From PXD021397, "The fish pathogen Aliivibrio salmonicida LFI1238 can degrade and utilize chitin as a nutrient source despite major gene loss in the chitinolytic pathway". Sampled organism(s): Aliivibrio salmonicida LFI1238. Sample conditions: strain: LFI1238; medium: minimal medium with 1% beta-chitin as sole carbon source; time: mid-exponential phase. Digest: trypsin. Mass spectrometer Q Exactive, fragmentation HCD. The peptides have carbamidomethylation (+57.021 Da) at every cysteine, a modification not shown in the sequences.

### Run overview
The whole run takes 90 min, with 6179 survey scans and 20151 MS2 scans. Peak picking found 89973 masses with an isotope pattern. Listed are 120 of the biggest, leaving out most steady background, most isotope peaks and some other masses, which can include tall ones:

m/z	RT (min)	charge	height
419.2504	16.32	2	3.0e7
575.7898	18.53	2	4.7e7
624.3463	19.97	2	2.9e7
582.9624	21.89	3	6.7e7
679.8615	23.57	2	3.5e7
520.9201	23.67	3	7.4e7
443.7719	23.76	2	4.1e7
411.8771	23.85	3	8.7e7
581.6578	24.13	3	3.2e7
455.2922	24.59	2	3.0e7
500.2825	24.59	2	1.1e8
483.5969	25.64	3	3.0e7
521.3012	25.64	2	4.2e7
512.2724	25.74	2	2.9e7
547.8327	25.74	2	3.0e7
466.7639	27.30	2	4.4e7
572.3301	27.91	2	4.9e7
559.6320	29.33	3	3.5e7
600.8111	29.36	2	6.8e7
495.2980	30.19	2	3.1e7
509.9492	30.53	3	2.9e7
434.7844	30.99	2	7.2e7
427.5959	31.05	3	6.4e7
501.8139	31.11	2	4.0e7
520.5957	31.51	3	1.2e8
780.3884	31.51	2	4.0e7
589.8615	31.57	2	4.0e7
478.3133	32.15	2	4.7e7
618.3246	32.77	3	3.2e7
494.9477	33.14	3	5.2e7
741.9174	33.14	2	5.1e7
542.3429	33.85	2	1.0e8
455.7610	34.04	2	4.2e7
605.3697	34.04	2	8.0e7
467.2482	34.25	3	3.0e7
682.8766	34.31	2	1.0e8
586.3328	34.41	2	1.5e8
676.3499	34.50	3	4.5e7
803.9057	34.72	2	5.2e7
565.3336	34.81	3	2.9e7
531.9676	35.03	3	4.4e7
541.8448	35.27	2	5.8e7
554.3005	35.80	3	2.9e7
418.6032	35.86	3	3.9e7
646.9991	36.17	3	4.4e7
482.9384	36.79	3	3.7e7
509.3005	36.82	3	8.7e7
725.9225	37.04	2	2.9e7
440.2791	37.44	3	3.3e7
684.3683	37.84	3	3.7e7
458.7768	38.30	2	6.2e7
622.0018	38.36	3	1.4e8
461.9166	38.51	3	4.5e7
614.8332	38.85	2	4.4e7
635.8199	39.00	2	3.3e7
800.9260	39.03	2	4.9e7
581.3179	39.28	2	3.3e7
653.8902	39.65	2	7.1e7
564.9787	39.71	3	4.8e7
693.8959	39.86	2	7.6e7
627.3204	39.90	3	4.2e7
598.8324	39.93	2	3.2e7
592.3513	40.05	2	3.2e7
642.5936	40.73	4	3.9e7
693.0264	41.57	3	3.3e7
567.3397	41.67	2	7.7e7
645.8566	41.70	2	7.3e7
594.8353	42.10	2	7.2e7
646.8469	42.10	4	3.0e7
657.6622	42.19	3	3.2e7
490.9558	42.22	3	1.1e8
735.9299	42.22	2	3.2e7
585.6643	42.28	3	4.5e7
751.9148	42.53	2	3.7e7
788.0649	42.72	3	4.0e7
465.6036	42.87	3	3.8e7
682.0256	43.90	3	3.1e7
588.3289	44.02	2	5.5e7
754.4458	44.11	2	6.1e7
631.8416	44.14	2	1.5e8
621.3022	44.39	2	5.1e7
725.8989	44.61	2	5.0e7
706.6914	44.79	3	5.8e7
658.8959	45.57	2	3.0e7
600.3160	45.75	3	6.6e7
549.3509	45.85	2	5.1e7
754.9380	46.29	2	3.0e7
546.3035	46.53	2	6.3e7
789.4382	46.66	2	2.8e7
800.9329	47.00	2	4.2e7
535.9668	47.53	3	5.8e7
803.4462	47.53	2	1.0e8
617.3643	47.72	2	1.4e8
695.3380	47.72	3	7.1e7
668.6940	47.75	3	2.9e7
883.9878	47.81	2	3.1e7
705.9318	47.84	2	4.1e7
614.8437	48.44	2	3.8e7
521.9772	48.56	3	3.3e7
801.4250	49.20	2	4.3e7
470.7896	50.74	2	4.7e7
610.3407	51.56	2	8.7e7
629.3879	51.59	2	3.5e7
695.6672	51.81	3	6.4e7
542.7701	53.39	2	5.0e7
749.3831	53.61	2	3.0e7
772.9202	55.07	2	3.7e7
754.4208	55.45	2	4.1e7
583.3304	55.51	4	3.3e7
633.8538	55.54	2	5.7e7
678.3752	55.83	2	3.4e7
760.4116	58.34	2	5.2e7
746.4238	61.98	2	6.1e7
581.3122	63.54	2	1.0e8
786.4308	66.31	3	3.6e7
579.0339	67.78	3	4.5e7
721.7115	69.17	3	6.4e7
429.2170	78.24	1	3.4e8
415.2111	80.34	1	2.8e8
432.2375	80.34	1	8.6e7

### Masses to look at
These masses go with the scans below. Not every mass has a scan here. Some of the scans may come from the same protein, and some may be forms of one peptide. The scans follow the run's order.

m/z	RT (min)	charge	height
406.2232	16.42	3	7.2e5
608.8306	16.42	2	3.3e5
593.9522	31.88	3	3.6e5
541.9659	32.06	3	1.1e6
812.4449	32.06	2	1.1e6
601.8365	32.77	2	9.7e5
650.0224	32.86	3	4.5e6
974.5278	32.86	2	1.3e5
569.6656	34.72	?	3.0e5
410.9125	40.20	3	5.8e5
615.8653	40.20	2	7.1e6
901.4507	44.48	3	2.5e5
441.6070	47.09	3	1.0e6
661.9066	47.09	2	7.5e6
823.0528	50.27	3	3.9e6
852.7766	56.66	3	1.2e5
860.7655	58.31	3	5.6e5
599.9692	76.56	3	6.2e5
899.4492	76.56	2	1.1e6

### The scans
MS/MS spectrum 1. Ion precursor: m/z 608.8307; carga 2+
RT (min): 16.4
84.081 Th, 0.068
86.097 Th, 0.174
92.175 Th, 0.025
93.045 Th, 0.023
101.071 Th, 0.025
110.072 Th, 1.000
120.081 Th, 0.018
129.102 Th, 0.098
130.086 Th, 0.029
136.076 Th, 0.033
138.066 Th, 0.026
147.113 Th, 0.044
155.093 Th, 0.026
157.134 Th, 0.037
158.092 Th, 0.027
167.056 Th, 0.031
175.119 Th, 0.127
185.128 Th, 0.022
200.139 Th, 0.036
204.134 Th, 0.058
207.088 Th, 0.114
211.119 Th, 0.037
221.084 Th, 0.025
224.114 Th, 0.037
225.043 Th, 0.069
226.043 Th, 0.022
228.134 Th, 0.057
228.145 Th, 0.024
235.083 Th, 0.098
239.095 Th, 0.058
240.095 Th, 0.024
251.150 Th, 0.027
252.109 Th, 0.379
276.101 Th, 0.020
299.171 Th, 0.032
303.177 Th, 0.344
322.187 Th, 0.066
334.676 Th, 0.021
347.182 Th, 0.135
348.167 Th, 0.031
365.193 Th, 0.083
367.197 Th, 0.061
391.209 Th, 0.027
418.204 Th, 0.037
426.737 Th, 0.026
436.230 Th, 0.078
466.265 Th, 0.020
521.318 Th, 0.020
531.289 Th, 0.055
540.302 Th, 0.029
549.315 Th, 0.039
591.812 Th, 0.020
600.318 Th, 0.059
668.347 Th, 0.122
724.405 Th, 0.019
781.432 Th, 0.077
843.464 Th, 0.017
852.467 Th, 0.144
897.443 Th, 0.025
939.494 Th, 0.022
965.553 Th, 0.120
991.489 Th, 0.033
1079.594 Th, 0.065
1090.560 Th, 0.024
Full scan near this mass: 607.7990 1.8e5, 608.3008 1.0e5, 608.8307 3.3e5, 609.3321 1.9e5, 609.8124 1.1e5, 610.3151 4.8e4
Matched peaks:
m/z 110.072: immonium H
m/z 252.109: b2+
m/z 303.177: y3+
m/z 86.097: immonium L/I
m/z 852.467: y8+
m/z 347.182: b3-H2O+
m/z 175.119: y1+
m/z 668.347: y6+
m/z 965.553: y9+
m/z 235.083: b2-NH3+
m/z 365.193: b3+
m/z 436.230: b4+
m/z 781.432: y7+
m/z 322.187: internal ALH
m/z 1079.594: y10+
m/z 600.318: prec-NH3++
m/z 228.134: internal NL
m/z 531.289: y5+
m/z 549.315: b5+
m/z 418.204: y4+
m/z 157.134: internal LA-CO
m/z 224.114: a2+
m/z 200.139: internal NL-CO
m/z 299.171: internal NLA
m/z 348.167: b3-NH3+
m/z 540.302: y10++
m/z 251.150: internal LH
m/z 158.092: y1-NH3+
m/z 426.737: y8++
m/z 228.145: y2-H2O+
m/z 185.128: internal LA
m/z 334.676: y6++
m/z 521.318: a5+
Top candidate: HNLALHLDGAR (confidence 99%)

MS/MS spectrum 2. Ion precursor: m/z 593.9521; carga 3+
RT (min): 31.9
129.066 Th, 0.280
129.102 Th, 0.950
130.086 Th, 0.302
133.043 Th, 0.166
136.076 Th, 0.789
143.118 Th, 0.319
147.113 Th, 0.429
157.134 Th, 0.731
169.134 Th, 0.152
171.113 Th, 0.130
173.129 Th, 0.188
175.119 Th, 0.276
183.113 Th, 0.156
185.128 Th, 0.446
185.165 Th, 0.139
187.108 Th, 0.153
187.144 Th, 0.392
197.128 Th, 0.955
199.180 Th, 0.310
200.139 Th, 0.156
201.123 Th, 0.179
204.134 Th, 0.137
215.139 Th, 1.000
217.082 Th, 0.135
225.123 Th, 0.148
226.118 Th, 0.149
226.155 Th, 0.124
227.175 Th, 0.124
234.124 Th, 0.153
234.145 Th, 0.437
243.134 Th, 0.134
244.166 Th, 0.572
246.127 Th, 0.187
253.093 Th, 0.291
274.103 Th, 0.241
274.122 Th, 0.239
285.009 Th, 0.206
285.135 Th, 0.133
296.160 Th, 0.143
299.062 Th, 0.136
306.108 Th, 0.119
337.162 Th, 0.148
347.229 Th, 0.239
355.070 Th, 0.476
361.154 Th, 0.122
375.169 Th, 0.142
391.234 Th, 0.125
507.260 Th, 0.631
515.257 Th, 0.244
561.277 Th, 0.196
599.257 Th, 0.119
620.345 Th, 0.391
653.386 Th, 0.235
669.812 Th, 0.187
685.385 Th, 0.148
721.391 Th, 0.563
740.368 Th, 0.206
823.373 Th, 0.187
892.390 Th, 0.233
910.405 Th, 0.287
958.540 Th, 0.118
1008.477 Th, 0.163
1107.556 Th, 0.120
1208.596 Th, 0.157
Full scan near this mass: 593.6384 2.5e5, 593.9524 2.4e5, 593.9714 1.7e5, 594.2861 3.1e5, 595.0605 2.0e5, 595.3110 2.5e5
Matched peaks:
m/z 215.139: a2+
m/z 129.102: y1-H2O+
m/z 507.260: y4+
m/z 721.391: y6+
m/z 234.145: y2+
m/z 147.113: y1+
m/z 620.345: y5+
m/z 130.086: y1-NH3+
m/z 910.405: b8-H2O+
m/z 347.229: y3+
m/z 561.277: b5-H2O+
m/z 669.812: y11++
m/z 823.373: b7-H2O+
m/z 133.043: immonium C(cam)
m/z 225.123: b2-H2O+
m/z 337.162: internal AQH
m/z 296.160: b3-H2O+
m/z 375.169: internal TIC
m/z 243.134: b2+
m/z 361.154: internal CLS
Top candidate: EIAQHFDSMTICLSK (confidence 99%)
Probable co-eluting peptide: LAGDTLTVDCVDKFPK/3 at m/z 593.64, with b2+ 185.128, y2+ 244.166, y3+ 391.234, y8+ 1008.477, y9+ 1107.556, y10+ 1208.596

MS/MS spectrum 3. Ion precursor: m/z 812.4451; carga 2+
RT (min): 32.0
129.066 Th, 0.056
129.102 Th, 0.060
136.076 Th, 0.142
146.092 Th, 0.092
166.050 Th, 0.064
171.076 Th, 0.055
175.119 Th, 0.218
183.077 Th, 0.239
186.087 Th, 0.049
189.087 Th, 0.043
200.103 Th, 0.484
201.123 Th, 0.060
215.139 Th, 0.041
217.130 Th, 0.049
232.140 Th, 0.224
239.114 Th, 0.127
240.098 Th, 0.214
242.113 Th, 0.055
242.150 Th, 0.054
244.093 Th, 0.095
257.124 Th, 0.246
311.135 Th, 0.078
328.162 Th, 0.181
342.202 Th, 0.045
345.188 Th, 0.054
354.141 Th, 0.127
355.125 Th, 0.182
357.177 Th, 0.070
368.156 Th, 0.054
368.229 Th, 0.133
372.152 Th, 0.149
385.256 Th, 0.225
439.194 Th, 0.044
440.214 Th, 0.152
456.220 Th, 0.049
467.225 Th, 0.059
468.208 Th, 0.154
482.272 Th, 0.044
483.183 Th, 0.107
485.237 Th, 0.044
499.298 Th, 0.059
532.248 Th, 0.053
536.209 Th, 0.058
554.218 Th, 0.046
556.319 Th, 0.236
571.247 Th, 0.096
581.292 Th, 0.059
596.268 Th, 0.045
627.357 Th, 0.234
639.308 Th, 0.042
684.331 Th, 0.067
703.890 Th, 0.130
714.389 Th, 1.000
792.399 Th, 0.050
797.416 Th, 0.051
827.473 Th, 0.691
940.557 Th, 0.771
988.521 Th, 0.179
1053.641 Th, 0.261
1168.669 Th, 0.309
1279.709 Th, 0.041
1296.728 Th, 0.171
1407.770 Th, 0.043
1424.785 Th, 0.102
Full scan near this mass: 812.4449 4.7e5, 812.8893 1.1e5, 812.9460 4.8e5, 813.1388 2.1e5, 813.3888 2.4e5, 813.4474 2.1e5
Matched peaks:
m/z 714.389: y7+
m/z 940.557: y9+
m/z 827.473: y8+
m/z 200.103: b2+
m/z 1168.669: y11+
m/z 1053.641: y10+
m/z 257.124: internal QQ
m/z 183.077: b2-NH3+
m/z 556.319: y5+
m/z 627.357: y6+
m/z 385.256: y3+
m/z 175.119: y1+
m/z 328.162: b3+
m/z 1296.728: y12+
m/z 372.152: internal QQD
m/z 368.229: y3-NH3+
m/z 703.890: y13-H2O++
m/z 1424.785: y13+
m/z 571.247: b5+
m/z 244.093: internal QD
m/z 311.135: b3-NH3+
m/z 357.177: internal QDI
m/z 684.331: b6+
m/z 201.123: internal IS
m/z 499.298: y4+
m/z 129.066: internal AG
m/z 797.416: b7+
m/z 456.220: b4+
m/z 554.218: b5-NH3+
m/z 342.202: internal DIL
m/z 485.237: internal QQDI
m/z 439.194: b4-NH3+
m/z 482.272: y4-NH3+
m/z 1407.770: y13-NH3+
m/z 1279.709: y12-NH3+
Top candidate: AQQQDILISAGNPIR (confidence 99%)

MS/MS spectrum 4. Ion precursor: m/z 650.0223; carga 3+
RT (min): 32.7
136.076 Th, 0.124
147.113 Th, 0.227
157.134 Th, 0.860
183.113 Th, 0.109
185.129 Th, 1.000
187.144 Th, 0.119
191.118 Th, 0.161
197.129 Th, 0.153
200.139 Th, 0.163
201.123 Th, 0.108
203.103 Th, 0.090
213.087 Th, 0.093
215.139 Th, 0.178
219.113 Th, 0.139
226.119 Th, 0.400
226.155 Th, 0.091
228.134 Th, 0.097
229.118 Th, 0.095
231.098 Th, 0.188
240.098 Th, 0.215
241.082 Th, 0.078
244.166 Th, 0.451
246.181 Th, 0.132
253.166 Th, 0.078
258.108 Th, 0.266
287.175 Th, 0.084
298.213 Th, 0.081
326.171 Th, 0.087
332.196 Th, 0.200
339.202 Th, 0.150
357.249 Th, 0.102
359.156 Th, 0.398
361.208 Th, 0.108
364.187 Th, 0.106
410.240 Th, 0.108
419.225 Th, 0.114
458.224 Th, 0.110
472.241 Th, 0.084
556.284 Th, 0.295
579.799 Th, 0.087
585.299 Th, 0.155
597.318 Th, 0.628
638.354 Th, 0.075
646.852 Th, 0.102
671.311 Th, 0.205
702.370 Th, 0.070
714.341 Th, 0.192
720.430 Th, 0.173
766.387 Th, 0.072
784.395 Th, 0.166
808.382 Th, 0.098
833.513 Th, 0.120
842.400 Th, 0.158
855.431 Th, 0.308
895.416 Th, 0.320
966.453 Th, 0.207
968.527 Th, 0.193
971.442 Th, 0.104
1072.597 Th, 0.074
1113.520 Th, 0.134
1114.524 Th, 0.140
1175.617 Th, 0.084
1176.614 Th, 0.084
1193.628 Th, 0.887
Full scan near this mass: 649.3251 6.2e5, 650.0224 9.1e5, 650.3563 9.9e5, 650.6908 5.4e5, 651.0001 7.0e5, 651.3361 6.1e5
Matched peaks:
m/z 185.129: b2+
m/z 1193.628: y11+
m/z 157.134: a2+
m/z 597.318: y11++
m/z 226.119: internal PQ
m/z 359.156: internal TEQ
m/z 855.431: y8+
m/z 556.284: y5+
m/z 258.108: internal EQ
m/z 147.113: y1+
m/z 240.098: internal EQ-H2O
m/z 671.311: y6+
m/z 332.196: y3+
m/z 231.098: internal TE
m/z 215.139: internal LT
m/z 784.395: y7+
m/z 200.139: y2-H2O+
m/z 197.129: internal VP
m/z 339.202: internal PQL
m/z 187.144: internal LT-CO
m/z 419.225: y4+
m/z 458.224: internal TEQV
m/z 201.123: y2-NH3+
m/z 410.240: internal PQLA
m/z 646.852: y12++
m/z 228.134: internal QV
m/z 229.118: internal ID
m/z 213.087: internal TE-H2O
m/z 203.103: internal TE-CO
m/z 1176.614: y11-H2O+ M+1
m/z 472.241: internal LTEQ
m/z 1175.617: y11-H2O+
m/z 298.213: b3+
m/z 638.354: b6-H2O+
m/z 766.387: y7-H2O+
m/z 702.370: y13-NH3++
Top candidate: LALTEQVPQLAIDHSNAK (confidence 99%)
Probable co-eluting peptide: IREGEEQEM(+15.99)LSYLLPK/3 at m/z 651.00, with y2+ 244.166, y3+ 357.249, b5+ 585.299, b6+ 714.341, y6+ 720.430, y7+ 833.513, b7+ 842.400, b8+ 971.442

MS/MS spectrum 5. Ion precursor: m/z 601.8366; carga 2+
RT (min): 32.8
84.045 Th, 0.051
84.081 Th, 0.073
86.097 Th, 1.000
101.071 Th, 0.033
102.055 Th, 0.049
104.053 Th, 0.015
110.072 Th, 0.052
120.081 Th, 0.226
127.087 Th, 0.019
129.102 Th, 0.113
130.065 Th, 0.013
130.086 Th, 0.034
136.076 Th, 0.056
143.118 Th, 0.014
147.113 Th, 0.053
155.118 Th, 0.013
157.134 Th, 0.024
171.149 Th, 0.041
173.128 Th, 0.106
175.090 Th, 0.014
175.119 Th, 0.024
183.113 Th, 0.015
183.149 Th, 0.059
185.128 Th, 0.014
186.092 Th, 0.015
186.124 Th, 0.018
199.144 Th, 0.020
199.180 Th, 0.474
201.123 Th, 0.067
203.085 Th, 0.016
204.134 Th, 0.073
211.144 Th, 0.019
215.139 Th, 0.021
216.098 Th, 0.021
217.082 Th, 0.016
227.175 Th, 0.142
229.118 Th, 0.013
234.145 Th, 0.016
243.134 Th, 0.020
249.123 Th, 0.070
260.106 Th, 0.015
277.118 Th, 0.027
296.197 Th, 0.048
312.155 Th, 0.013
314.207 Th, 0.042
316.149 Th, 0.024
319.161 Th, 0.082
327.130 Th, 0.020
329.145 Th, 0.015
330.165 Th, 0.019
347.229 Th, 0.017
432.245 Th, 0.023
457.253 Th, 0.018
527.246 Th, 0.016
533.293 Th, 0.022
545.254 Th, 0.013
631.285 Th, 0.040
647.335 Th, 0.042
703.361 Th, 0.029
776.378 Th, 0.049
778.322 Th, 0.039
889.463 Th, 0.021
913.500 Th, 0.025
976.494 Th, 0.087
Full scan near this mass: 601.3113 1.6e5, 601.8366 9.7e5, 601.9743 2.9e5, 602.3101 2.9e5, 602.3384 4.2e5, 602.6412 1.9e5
Matched peaks:
m/z 86.097: immonium L/I
m/z 199.180: a2+
m/z 227.175: b2+
m/z 129.102: y1-H2O+
m/z 173.128: internal LS-CO
m/z 976.494: y9+
m/z 319.161: y3+
m/z 84.081: immonium K-NH3
m/z 204.134: y2+
m/z 201.123: internal LS
m/z 147.113: y1+
m/z 84.045: immonium E-H2O
m/z 102.055: immonium E
m/z 776.378: y7+
m/z 296.197: b3-H2O+
m/z 314.207: b3+
m/z 647.335: y6+
m/z 130.086: y1-NH3+
m/z 432.245: y4+
m/z 533.293: y5+
m/z 216.098: internal NT
m/z 889.463: y8+
m/z 215.139: internal TI
m/z 243.134: internal LE
m/z 330.165: internal SLE
m/z 186.124: y2-H2O+
m/z 183.113: internal LS-H2O
m/z 312.155: internal SLE-H2O
m/z 229.118: internal IN(+0.98)
Top candidate: LLSLENTIN(+0.98)GK (confidence 99%)

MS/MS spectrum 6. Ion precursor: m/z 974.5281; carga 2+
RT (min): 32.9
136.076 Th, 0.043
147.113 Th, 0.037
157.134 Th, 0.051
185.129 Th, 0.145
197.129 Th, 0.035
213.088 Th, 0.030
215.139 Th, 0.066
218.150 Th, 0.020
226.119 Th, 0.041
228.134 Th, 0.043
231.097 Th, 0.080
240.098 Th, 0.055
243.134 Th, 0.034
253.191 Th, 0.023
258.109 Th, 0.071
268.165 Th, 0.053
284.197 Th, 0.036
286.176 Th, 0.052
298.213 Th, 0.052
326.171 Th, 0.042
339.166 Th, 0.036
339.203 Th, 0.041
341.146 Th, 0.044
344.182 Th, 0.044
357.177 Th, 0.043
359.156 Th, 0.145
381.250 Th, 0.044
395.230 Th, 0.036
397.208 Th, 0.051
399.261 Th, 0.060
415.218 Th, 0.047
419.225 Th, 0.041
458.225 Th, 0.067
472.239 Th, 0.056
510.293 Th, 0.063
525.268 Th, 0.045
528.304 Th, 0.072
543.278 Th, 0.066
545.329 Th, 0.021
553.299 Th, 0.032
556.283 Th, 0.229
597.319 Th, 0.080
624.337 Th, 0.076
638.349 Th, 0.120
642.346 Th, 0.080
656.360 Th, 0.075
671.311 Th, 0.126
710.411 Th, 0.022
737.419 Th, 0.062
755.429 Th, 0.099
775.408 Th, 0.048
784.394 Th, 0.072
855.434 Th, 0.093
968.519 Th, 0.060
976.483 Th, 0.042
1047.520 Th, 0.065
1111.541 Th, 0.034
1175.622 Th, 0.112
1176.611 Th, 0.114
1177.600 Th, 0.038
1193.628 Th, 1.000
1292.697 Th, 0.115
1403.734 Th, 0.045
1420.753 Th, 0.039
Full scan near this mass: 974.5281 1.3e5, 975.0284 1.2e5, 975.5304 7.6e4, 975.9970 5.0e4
Same neutral mass as scan 4, in a different charge state and at about the same time. The peaks in common include that scan's y1+, y4+, y5+, y6+, y7+, y8+, y11+ and y11++.
Matched peaks:
m/z 1193.628: y11+
m/z 556.283: y5+
m/z 185.129: b2+
m/z 359.156: internal TEQ
m/z 671.311: y6+
m/z 638.349: b6-H2O+
m/z 1292.697: y12+
m/z 1176.611: y11-NH3+
m/z 1175.622: y11-H2O+
m/z 755.429: b7+
m/z 855.434: y8+
m/z 231.097: internal TE
m/z 597.319: y11++
m/z 656.360: b6+
m/z 784.394: y7+
m/z 528.304: b5+
m/z 258.109: internal EQ
m/z 458.225: internal TEQV
m/z 215.139: internal LT
m/z 510.293: b5-H2O+
m/z 737.419: b7-H2O+
m/z 968.519: y9+
m/z 399.261: b4+
m/z 472.239: internal LTEQ
m/z 240.098: internal EQ-H2O
m/z 268.165: internal ALT-H2O
m/z 298.213: b3+
m/z 286.176: internal ALT
m/z 157.134: a2+
m/z 775.408: y14++
m/z 415.218: internal ALTE
m/z 1403.734: y13-NH3+
m/z 381.250: b4-H2O+
m/z 344.182: internal LTE
m/z 341.146: internal TEQ-H2O
m/z 357.177: internal EQV
m/z 228.134: internal QV
m/z 326.171: internal LTE-H2O
m/z 339.203: internal PQL
m/z 419.225: y4+
m/z 226.119: internal PQ
m/z 1420.753: y13+
m/z 147.113: y1+
m/z 339.166: internal EQV-H2O
m/z 197.129: internal VP
m/z 213.088: internal TE-H2O
m/z 218.150: y2+
Top candidate: LALTEQVPQLAIDHSNAK (confidence 99%)

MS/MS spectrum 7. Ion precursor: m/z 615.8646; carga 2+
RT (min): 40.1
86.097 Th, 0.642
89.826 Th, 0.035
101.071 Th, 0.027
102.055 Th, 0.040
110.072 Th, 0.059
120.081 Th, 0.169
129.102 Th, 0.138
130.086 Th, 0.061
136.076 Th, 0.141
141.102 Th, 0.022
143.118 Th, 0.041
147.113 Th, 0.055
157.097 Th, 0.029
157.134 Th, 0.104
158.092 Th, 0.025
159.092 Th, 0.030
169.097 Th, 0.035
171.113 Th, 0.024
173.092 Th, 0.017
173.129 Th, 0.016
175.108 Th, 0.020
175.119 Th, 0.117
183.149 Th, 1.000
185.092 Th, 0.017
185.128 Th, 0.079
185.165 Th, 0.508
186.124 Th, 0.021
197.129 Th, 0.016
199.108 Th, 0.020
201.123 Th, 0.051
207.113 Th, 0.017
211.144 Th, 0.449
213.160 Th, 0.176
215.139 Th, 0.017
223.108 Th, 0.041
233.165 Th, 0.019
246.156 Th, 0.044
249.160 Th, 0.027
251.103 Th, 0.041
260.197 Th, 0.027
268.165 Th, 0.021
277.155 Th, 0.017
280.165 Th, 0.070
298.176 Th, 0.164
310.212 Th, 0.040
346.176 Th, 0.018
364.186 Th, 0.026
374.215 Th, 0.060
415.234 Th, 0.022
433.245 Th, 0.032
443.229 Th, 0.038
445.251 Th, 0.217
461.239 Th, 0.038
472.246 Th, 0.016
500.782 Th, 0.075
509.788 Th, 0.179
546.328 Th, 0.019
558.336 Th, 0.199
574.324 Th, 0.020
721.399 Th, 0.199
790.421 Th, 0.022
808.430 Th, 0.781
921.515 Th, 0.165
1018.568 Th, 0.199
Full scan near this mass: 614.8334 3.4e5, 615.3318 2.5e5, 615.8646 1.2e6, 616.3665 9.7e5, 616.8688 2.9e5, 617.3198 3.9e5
Matched peaks:
m/z 183.149: internal LP-CO
m/z 808.430: y7+
m/z 86.097: immonium L/I
m/z 185.165: a2+
m/z 211.144: internal LP
m/z 445.251: y4+
m/z 1018.568: y9+
m/z 558.336: y5+
m/z 721.399: y6+
m/z 509.788: y9++
m/z 213.160: b2+
m/z 921.515: y8+
m/z 298.176: internal PLS
m/z 136.076: immonium Y
m/z 175.119: y1+
m/z 157.134: internal LA-CO
m/z 185.128: internal LA
m/z 500.782: y9-H2O++
m/z 280.165: internal PLS-H2O
m/z 374.215: y3+
m/z 201.123: internal LS
m/z 246.156: y2+
m/z 251.103: internal SY
m/z 223.108: internal SY-CO
m/z 310.212: b3+
m/z 461.239: internal PLSY
m/z 249.160: internal YL-CO
m/z 101.071: immonium Q
m/z 364.186: internal LSY
m/z 158.092: y1-NH3+
m/z 790.421: y7-H2O+
m/z 574.324: internal PLSYL
m/z 346.176: internal LSY-H2O
m/z 277.155: internal YL
m/z 173.129: internal LS-CO
Top candidate: VLPLSYLAQAR (confidence 99%)

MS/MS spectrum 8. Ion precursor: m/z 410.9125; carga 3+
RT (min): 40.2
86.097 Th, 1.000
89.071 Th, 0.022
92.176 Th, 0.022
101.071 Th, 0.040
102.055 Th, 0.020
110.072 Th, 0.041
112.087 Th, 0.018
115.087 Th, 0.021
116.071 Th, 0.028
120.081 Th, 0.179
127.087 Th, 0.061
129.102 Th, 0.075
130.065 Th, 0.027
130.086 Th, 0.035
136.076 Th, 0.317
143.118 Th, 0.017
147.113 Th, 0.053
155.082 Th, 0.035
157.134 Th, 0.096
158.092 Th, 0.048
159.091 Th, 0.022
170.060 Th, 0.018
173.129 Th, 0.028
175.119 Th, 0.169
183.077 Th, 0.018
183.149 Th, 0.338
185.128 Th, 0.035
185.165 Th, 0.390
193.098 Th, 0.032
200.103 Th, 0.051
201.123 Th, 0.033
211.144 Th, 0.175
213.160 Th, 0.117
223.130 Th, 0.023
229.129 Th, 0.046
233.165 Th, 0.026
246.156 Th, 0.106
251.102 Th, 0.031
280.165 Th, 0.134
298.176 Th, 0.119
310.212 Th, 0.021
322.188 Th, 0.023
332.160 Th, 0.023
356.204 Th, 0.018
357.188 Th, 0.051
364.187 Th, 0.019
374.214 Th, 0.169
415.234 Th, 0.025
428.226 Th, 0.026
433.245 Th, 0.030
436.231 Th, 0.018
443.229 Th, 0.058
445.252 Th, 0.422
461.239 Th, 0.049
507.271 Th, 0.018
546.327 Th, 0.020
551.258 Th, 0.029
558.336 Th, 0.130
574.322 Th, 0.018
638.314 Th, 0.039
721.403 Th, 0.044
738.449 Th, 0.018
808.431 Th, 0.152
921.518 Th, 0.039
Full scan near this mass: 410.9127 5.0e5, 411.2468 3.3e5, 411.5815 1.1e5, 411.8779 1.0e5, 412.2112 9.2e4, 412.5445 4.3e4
Same neutral mass as scan 7, in a different charge state and at about the same time. Shared peaks include that scan's y1+, y2+, y3+, y4+, y5+, y6+, y7+ and y8+.
Matched peaks:
m/z 86.097: immonium L/I
m/z 445.252: y4+
m/z 185.165: a2+
m/z 183.149: internal LP-CO
m/z 136.076: immonium Y
m/z 211.144: internal LP
m/z 374.214: y3+
m/z 175.119: y1+
m/z 808.431: y7+
m/z 280.165: internal PLS-H2O
m/z 558.336: y5+
m/z 298.176: internal PLS
m/z 213.160: b2+
m/z 246.156: y2+
m/z 157.134: internal LA-CO
m/z 200.103: internal AQ
m/z 357.188: y3-NH3+
m/z 461.239: internal PLSY
m/z 158.092: y1-NH3+
m/z 229.129: y2-NH3+
m/z 721.403: y6+
m/z 101.071: immonium Q
m/z 921.518: y8+
m/z 185.128: internal LA
m/z 201.123: internal LS
m/z 251.102: internal SY
m/z 173.129: internal LS-CO
m/z 428.226: y4-NH3+
m/z 223.130: y4++
m/z 310.212: b3+
m/z 364.187: internal LSY
m/z 356.204: y3-H2O+
m/z 574.322: internal PLSYL
m/z 112.087: immonium R-NH3
Top candidate: VLPLSYLAQAR (confidence 99%)

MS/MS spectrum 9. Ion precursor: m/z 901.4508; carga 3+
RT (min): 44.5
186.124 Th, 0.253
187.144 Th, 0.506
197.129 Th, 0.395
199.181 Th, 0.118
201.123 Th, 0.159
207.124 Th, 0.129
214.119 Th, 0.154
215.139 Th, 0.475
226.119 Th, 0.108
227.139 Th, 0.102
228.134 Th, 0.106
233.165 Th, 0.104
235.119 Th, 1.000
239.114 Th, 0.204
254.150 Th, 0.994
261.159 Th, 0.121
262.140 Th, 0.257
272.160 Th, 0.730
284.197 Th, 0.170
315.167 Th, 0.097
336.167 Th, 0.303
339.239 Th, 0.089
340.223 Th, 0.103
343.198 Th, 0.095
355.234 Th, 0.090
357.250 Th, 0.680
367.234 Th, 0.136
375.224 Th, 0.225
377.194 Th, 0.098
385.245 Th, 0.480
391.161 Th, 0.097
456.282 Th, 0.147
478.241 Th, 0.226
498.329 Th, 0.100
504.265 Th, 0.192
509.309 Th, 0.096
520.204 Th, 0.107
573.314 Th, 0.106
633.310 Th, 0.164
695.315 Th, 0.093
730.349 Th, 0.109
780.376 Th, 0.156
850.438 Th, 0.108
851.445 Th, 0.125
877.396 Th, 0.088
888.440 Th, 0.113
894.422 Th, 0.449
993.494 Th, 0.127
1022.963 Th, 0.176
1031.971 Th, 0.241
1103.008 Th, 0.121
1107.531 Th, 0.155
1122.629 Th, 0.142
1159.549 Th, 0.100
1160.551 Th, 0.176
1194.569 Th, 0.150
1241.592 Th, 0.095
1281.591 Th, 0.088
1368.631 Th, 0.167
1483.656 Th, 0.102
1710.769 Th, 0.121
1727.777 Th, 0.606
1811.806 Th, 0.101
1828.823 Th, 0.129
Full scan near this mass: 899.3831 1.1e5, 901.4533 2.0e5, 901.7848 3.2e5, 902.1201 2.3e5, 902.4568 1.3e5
Matched peaks:
m/z 235.119: internal PH
m/z 254.150: b3-H2O+
m/z 272.160: b3+
m/z 357.250: a4+
m/z 1727.777: y15+
m/z 187.144: a2+
m/z 385.245: b4+
m/z 215.139: b2+
m/z 894.422: y7+
m/z 197.129: b2-H2O+
m/z 336.167: internal PHT
m/z 262.140: y2+
m/z 186.124: internal NV-CO
m/z 1031.971: y18++
m/z 375.224: y3+
m/z 239.114: internal HT
m/z 504.265: y4+
m/z 1022.963: y18-H2O++
m/z 284.197: internal GLI
m/z 1368.631: y12+
m/z 633.310: y5+
m/z 780.376: y6+
m/z 1107.531: y9+
m/z 214.119: internal NV
m/z 1194.569: y10+
m/z 367.234: b4-H2O+
m/z 1828.823: y16+
m/z 207.124: internal PH-CO
m/z 993.494: y8+
m/z 1103.008: y20++
m/z 520.204: internal NFEE
m/z 1483.656: y13+
m/z 1811.806: y16-NH3+
m/z 1159.549: y21++
m/z 498.329: b5+
m/z 377.194: internal AAPH
m/z 391.161: internal NFE
m/z 695.315: internal PHTPFD
m/z 355.234: internal GLIA
m/z 877.396: y7-NH3+
m/z 1281.591: y11+
Top candidate: LTGLIAAPHTPFDSSSNVNFEEIDK (confidence 99%)

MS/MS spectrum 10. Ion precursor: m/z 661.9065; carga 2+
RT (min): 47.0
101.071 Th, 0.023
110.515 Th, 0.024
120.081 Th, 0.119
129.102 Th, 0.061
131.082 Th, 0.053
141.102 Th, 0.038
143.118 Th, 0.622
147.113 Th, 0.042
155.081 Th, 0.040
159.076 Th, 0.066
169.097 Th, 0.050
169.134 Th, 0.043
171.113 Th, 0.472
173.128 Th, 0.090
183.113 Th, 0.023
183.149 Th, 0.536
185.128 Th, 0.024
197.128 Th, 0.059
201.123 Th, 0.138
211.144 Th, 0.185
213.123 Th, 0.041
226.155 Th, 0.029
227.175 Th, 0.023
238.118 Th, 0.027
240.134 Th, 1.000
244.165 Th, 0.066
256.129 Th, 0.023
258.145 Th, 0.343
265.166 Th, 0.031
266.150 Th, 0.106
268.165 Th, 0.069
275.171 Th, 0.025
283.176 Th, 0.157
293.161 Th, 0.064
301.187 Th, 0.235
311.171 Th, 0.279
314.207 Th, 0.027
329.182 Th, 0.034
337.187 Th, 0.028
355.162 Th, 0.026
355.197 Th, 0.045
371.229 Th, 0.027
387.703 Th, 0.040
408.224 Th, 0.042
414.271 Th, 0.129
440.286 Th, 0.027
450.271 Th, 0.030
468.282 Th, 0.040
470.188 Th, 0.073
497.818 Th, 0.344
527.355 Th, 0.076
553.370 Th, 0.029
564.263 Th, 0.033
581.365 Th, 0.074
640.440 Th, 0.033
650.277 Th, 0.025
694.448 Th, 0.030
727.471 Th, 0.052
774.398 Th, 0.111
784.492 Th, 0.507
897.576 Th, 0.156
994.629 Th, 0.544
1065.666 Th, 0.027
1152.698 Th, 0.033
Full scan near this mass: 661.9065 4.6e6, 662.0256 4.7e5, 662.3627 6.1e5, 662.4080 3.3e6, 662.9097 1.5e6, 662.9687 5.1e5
Matched peaks:
m/z 240.134: b3-H2O+
m/z 143.118: a2+
m/z 994.629: y10+
m/z 183.149: internal PI-CO
m/z 784.492: y8+
m/z 171.113: b2+
m/z 497.818: y10++
m/z 258.145: b3+
m/z 311.171: b4-H2O+
m/z 301.187: y3+
m/z 211.144: internal PI
m/z 283.176: y3-H2O+
m/z 897.576: y9+
m/z 201.123: internal LS
m/z 414.271: y4+
m/z 173.128: internal LS-CO
m/z 527.355: y5+
m/z 581.365: internal PIGSLL
m/z 268.165: internal PIG
m/z 244.165: y2+
m/z 159.076: internal SA
m/z 129.102: y1-H2O+
m/z 131.082: internal SA-CO
m/z 727.471: y7+
m/z 169.097: internal AP
m/z 355.197: internal PIGS
m/z 147.113: y1+
m/z 408.224: b5-H2O+
m/z 468.282: internal PIGSL
m/z 155.081: internal GP
m/z 141.102: internal AP-CO
m/z 329.182: b4+
m/z 640.440: y6+
m/z 1152.698: y12+
m/z 226.155: y2-H2O+
m/z 1065.666: y11+
m/z 238.118: internal SAP-H2O
m/z 371.229: internal IGSL
m/z 440.286: y9-H2O++
m/z 314.207: internal SLL
m/z 183.113: internal LS-H2O
m/z 256.129: internal SAP
m/z 227.175: internal LL
Top candidate: GLSAPIGSLLLGPK (confidence 99%)

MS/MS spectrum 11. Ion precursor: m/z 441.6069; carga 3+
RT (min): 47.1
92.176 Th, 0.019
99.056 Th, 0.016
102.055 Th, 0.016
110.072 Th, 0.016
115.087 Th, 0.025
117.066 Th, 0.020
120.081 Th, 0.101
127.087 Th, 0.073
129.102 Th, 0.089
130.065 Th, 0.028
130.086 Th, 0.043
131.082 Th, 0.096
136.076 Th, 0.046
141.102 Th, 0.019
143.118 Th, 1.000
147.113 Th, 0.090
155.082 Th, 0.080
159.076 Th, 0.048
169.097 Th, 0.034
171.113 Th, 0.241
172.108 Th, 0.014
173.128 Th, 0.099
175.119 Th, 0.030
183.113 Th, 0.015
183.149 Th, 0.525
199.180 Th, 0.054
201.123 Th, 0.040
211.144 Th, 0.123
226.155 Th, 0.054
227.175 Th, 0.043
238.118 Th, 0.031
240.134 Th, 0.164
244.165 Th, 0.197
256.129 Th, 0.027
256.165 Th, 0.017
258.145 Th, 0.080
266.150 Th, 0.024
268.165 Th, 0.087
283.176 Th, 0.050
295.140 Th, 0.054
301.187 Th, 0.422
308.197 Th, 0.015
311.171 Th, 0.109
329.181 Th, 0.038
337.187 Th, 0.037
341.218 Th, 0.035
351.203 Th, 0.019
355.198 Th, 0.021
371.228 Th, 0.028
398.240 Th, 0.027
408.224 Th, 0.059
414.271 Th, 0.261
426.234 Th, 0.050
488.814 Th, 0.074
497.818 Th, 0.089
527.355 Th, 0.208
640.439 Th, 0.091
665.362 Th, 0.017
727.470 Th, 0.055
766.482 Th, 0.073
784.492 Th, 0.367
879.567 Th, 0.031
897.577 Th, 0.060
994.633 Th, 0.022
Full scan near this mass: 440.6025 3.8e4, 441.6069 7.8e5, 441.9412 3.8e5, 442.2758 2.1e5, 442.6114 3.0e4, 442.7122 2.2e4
Same neutral mass as scan 10, in a different charge state and at about the same time. Recurring here: that scan's y4+, y5+, y6+, y7+, y8+, y9+, y10+ and y10++.
Matched peaks:
m/z 143.118: a2+
m/z 183.149: internal PI-CO
m/z 301.187: y3+
m/z 784.492: y8+
m/z 414.271: y4+
m/z 171.113: b2+
m/z 527.355: y5+
m/z 244.165: y2+
m/z 240.134: b3-H2O+
m/z 211.144: internal PI
m/z 311.171: b4-H2O+
m/z 173.128: internal LS-CO
m/z 131.082: internal SA-CO
m/z 640.439: y6+
m/z 147.113: y1+
m/z 129.102: y1-H2O+
m/z 497.818: y10++
m/z 268.165: internal PIG
m/z 258.145: b3+
m/z 155.082: internal GP
m/z 488.814: y10-H2O++
m/z 766.482: y8-H2O+
m/z 127.087: internal GP-CO
m/z 897.577: y9+
m/z 408.224: b5-H2O+
m/z 727.470: y7+
m/z 226.155: y2-H2O+
m/z 199.180: internal LL-CO
m/z 426.234: b5+
m/z 283.176: y3-H2O+
m/z 159.076: internal SA
m/z 227.175: internal LL
m/z 130.086: y1-NH3+
m/z 201.123: internal LS
m/z 329.181: b4+
m/z 169.097: internal AP
m/z 238.118: internal SAP-H2O
m/z 879.567: y9-H2O+
m/z 371.228: internal IGSL
m/z 398.240: a5+
m/z 256.129: internal SAP
m/z 994.633: y10+
m/z 355.198: internal PIGS
m/z 141.102: internal AP-CO
m/z 665.362: b8-H2O+
m/z 183.113: internal LS-H2O
Top candidate: GLSAPIGSLLLGPK (confidence 99%)

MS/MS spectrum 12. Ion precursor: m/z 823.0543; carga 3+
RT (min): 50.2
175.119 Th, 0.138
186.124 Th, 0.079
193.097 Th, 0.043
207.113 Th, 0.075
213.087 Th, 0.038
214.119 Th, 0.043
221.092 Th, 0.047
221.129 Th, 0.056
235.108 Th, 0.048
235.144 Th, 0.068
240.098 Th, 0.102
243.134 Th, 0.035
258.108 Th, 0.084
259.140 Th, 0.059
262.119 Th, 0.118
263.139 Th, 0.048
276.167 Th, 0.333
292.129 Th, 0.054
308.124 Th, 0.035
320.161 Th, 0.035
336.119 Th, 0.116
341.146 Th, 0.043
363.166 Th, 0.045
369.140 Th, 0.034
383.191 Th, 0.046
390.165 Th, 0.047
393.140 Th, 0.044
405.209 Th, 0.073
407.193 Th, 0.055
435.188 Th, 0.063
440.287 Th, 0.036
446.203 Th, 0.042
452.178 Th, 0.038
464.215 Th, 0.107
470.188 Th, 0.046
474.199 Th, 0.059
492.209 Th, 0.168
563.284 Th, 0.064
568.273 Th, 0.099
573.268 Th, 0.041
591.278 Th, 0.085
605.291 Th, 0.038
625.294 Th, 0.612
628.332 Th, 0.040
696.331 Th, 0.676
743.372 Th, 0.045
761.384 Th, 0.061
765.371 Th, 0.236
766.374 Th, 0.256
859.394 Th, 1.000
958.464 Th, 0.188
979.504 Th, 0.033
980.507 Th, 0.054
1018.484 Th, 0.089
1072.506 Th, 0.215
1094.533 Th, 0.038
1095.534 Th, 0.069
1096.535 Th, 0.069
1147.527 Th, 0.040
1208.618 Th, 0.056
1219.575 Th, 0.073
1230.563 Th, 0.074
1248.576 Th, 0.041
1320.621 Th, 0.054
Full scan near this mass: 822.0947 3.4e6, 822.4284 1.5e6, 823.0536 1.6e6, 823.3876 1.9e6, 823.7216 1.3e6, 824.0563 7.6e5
Matched peaks: no ion series assigned
Top candidate: not identified

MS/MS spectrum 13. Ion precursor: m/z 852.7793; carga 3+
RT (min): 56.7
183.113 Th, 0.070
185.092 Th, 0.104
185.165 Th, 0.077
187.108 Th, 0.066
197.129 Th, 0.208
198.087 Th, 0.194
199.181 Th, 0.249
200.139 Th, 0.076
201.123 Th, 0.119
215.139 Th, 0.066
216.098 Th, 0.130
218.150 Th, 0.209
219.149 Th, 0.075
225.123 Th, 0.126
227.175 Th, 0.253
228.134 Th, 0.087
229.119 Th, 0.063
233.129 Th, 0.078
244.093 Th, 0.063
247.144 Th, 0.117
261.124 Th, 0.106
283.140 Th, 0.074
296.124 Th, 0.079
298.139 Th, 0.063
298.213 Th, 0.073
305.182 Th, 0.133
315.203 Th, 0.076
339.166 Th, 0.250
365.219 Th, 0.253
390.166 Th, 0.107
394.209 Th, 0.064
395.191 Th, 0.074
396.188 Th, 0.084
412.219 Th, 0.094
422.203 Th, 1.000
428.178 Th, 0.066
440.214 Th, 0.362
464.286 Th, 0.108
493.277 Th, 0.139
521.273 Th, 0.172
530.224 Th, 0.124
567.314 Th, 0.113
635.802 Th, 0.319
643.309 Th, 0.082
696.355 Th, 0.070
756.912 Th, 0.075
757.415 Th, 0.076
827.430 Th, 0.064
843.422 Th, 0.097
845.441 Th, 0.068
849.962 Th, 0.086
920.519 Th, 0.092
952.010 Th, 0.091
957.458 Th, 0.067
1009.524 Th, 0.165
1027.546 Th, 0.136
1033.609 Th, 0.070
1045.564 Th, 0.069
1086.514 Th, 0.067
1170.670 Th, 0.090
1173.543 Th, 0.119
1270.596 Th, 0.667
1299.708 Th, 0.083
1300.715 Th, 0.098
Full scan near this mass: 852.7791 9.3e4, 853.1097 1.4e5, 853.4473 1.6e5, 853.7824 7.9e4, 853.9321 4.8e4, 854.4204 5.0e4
Matched peaks:
m/z 422.203: b4-H2O+
m/z 440.214: b4+
m/z 365.219: y3+
m/z 339.166: b3+
m/z 218.150: y2+
m/z 197.129: a2+
m/z 198.087: internal NT-H2O
m/z 521.273: b5-H2O+
m/z 1009.524: y18++
m/z 216.098: internal NT
m/z 225.123: b2+
m/z 201.123: y2-NH3+
m/z 247.144: internal VF
m/z 464.286: y4+
m/z 1300.715: y11+ M+1
m/z 412.219: a4+
m/z 920.519: y8+
m/z 952.010: y17++
m/z 1170.670: y10+
m/z 228.134: internal LN
m/z 849.962: y15++
m/z 1299.708: y11+
m/z 200.139: y2-H2O+
m/z 757.415: y13++ M+1
m/z 756.912: y13++
m/z 219.149: internal VF-CO
m/z 1033.609: y9+
m/z 183.113: y3++
m/z 187.108: internal SV
m/z 229.119: internal VE
Top candidate: (-17.03)-QLNTVDGFSVNVEHIQTNIVFAK (confidence 99%)

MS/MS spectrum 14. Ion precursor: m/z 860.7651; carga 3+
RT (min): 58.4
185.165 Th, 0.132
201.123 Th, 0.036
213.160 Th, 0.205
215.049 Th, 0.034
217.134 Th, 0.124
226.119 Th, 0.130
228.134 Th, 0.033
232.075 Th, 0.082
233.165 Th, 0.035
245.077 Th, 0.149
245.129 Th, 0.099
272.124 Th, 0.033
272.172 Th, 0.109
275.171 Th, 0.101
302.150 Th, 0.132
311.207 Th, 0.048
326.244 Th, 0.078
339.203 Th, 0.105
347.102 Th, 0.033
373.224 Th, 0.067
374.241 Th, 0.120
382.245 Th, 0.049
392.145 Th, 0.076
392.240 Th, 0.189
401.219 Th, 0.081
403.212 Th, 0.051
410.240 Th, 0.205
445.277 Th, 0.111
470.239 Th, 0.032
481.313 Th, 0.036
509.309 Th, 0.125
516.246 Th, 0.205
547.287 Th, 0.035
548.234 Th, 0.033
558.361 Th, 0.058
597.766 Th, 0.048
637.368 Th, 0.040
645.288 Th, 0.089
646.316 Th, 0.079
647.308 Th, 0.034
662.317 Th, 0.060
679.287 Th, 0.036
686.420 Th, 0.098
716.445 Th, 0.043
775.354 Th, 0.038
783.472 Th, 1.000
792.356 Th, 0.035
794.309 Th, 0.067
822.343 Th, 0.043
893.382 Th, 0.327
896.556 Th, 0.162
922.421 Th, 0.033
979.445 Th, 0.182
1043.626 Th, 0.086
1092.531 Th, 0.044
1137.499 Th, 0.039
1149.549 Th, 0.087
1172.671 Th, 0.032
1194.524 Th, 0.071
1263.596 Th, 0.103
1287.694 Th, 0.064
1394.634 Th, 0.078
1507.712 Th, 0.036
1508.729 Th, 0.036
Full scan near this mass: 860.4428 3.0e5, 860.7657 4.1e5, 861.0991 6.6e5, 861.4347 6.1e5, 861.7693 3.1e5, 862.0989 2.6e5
Matched peaks:
m/z 783.472: y9+
m/z 893.382: b8+
m/z 410.240: internal PGALA
m/z 516.246: internal PFGVD
m/z 392.240: y9++
m/z 896.556: y10+
m/z 245.077: internal DE
m/z 302.150: internal PFG
m/z 226.119: internal PGA
m/z 509.309: internal PGALAV
m/z 217.134: internal PF-CO
m/z 374.241: y4+
m/z 445.277: y5+
m/z 339.203: internal LPGA
m/z 275.171: y3+
m/z 245.129: internal PF
m/z 686.420: y8+
m/z 645.288: internal PFGVDE
m/z 1043.626: y11+
m/z 232.075: b2+
m/z 401.219: internal VPFG
m/z 392.145: internal DEF
m/z 1194.524: b11+
m/z 794.309: b7+
m/z 1287.694: y13+
m/z 558.361: y6+
m/z 597.766: b11++
m/z 1137.499: b10+
m/z 679.287: b6+
m/z 201.123: y2-NH3+
m/z 347.102: b3+
m/z 228.134: internal AVG
m/z 272.124: internal GVD
m/z 1172.671: y12+
Top candidate: ACDGKFDVPFGVDEFLPGALAVGAK (confidence 99%)

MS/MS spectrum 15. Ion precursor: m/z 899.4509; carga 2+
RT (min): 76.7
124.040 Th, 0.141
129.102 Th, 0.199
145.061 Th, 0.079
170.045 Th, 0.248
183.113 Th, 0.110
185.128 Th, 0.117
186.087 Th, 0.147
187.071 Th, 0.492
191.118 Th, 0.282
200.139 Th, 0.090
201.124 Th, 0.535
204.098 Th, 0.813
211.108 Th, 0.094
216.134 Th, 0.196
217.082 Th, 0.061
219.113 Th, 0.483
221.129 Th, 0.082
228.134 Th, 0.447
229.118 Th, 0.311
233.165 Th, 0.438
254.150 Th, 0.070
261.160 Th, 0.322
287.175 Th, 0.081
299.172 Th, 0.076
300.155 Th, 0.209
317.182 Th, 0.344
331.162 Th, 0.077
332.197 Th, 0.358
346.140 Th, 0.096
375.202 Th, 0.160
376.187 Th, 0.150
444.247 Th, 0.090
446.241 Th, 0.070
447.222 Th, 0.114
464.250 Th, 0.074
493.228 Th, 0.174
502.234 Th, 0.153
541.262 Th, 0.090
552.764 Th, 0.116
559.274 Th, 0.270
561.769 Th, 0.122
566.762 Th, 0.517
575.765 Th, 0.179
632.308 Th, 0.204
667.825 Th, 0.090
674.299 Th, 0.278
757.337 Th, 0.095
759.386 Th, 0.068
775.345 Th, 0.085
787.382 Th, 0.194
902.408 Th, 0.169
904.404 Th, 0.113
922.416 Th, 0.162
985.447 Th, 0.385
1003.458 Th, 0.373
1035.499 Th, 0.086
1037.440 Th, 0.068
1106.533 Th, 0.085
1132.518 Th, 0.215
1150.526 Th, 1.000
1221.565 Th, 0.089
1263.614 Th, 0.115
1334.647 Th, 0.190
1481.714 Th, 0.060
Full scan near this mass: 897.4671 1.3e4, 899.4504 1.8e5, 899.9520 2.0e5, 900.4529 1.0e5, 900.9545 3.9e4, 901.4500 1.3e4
Matched peaks:
m/z 1150.526: b10+
m/z 204.098: y2+
m/z 201.124: a2+
m/z 566.762: b10-H2O++
m/z 187.071: y2-NH3+
m/z 219.113: internal AF
m/z 228.134: internal LN
m/z 233.165: internal FI-CO
m/z 985.447: b9-H2O+
m/z 1003.458: b9+
m/z 332.197: internal FIA
m/z 317.182: y3+
m/z 261.160: internal FI
m/z 229.118: b2+
m/z 191.118: internal AF-CO
m/z 674.299: b6+
m/z 559.274: b5+
m/z 1132.518: b10-H2O+
m/z 300.155: y3-NH3+
m/z 632.308: b11++
m/z 216.134: internal SK
m/z 787.382: b7+
m/z 1334.647: b12+
m/z 575.765: b10++
m/z 493.228: b9-H2O++
m/z 902.408: b8+
m/z 375.202: internal FLN
m/z 502.234: b9++
m/z 186.087: y2-H2O+
m/z 185.128: internal IA
m/z 1263.614: b11+
m/z 447.222: y4-NH3+
m/z 211.108: b2-H2O+
m/z 444.247: b4+
m/z 667.825: b12++
m/z 200.139: internal LN-CO
m/z 541.262: b5-H2O+
m/z 331.162: internal SKD
m/z 299.172: y3-H2O+
m/z 464.250: y4+
m/z 446.241: y4-H2O+
m/z 759.386: a7+
m/z 217.082: internal DT
m/z 1481.714: b13+
Top candidate: DISKDDIDTFIAFLNA (confidence 99%)

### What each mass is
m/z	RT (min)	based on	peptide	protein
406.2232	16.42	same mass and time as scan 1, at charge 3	HNLALHLDGAR	gly
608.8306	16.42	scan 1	HNLALHLDGAR	gly
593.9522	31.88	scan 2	EIAQHFDSMTICLSK	gly
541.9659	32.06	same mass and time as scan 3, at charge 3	AQQQDILISAGNPIR	gly
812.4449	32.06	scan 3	AQQQDILISAGNPIR	gly
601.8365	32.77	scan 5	LLSLENTIN(+0.98)GK	gly
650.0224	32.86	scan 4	LALTEQVPQLAIDHSNAK	gly
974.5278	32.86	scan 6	LALTEQVPQLAIDHSNAK	gly
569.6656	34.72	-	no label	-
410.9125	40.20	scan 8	VLPLSYLAQAR	gly
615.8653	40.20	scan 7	VLPLSYLAQAR	gly
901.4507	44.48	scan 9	LTGLIAAPHTPFDSSSNVNFEEIDK	Dihydropicolinate synthase (B6EI04)
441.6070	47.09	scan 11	GLSAPIGSLLLGPK	gly
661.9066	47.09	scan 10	GLSAPIGSLLLGPK	gly
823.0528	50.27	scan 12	no label	-
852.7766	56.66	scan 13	(-17.03)-QLNTVDGFSVNVEHIQTNIVFAK	gly
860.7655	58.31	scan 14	ACDGKFDVPFGVDEFLPGALAVGAK	Dihydropicolinate synthase (B6EI04)
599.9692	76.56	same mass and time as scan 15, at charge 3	DISKDDIDTFIAFLNA	gly
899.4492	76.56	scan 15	DISKDDIDTFIAFLNA	gly

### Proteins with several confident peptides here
- Scans 1, 2, 3, 4, 5, 6, 7, 8, 10, 11, 13 and 15: 9 peptides of L-allo-threonine aldolase (gly, B6ERK3). These scans cover residues 165-186, 192-202, 216-244, 273-290, 295-317, 331-345 and 351-366 of its 366 residues.
- Scans 9 and 14: 2 peptides of Dihydropicolinate synthase (VSAL_I0899, B6EI04). These scans cover residues 4-28 and 181-205 of its 297 residues.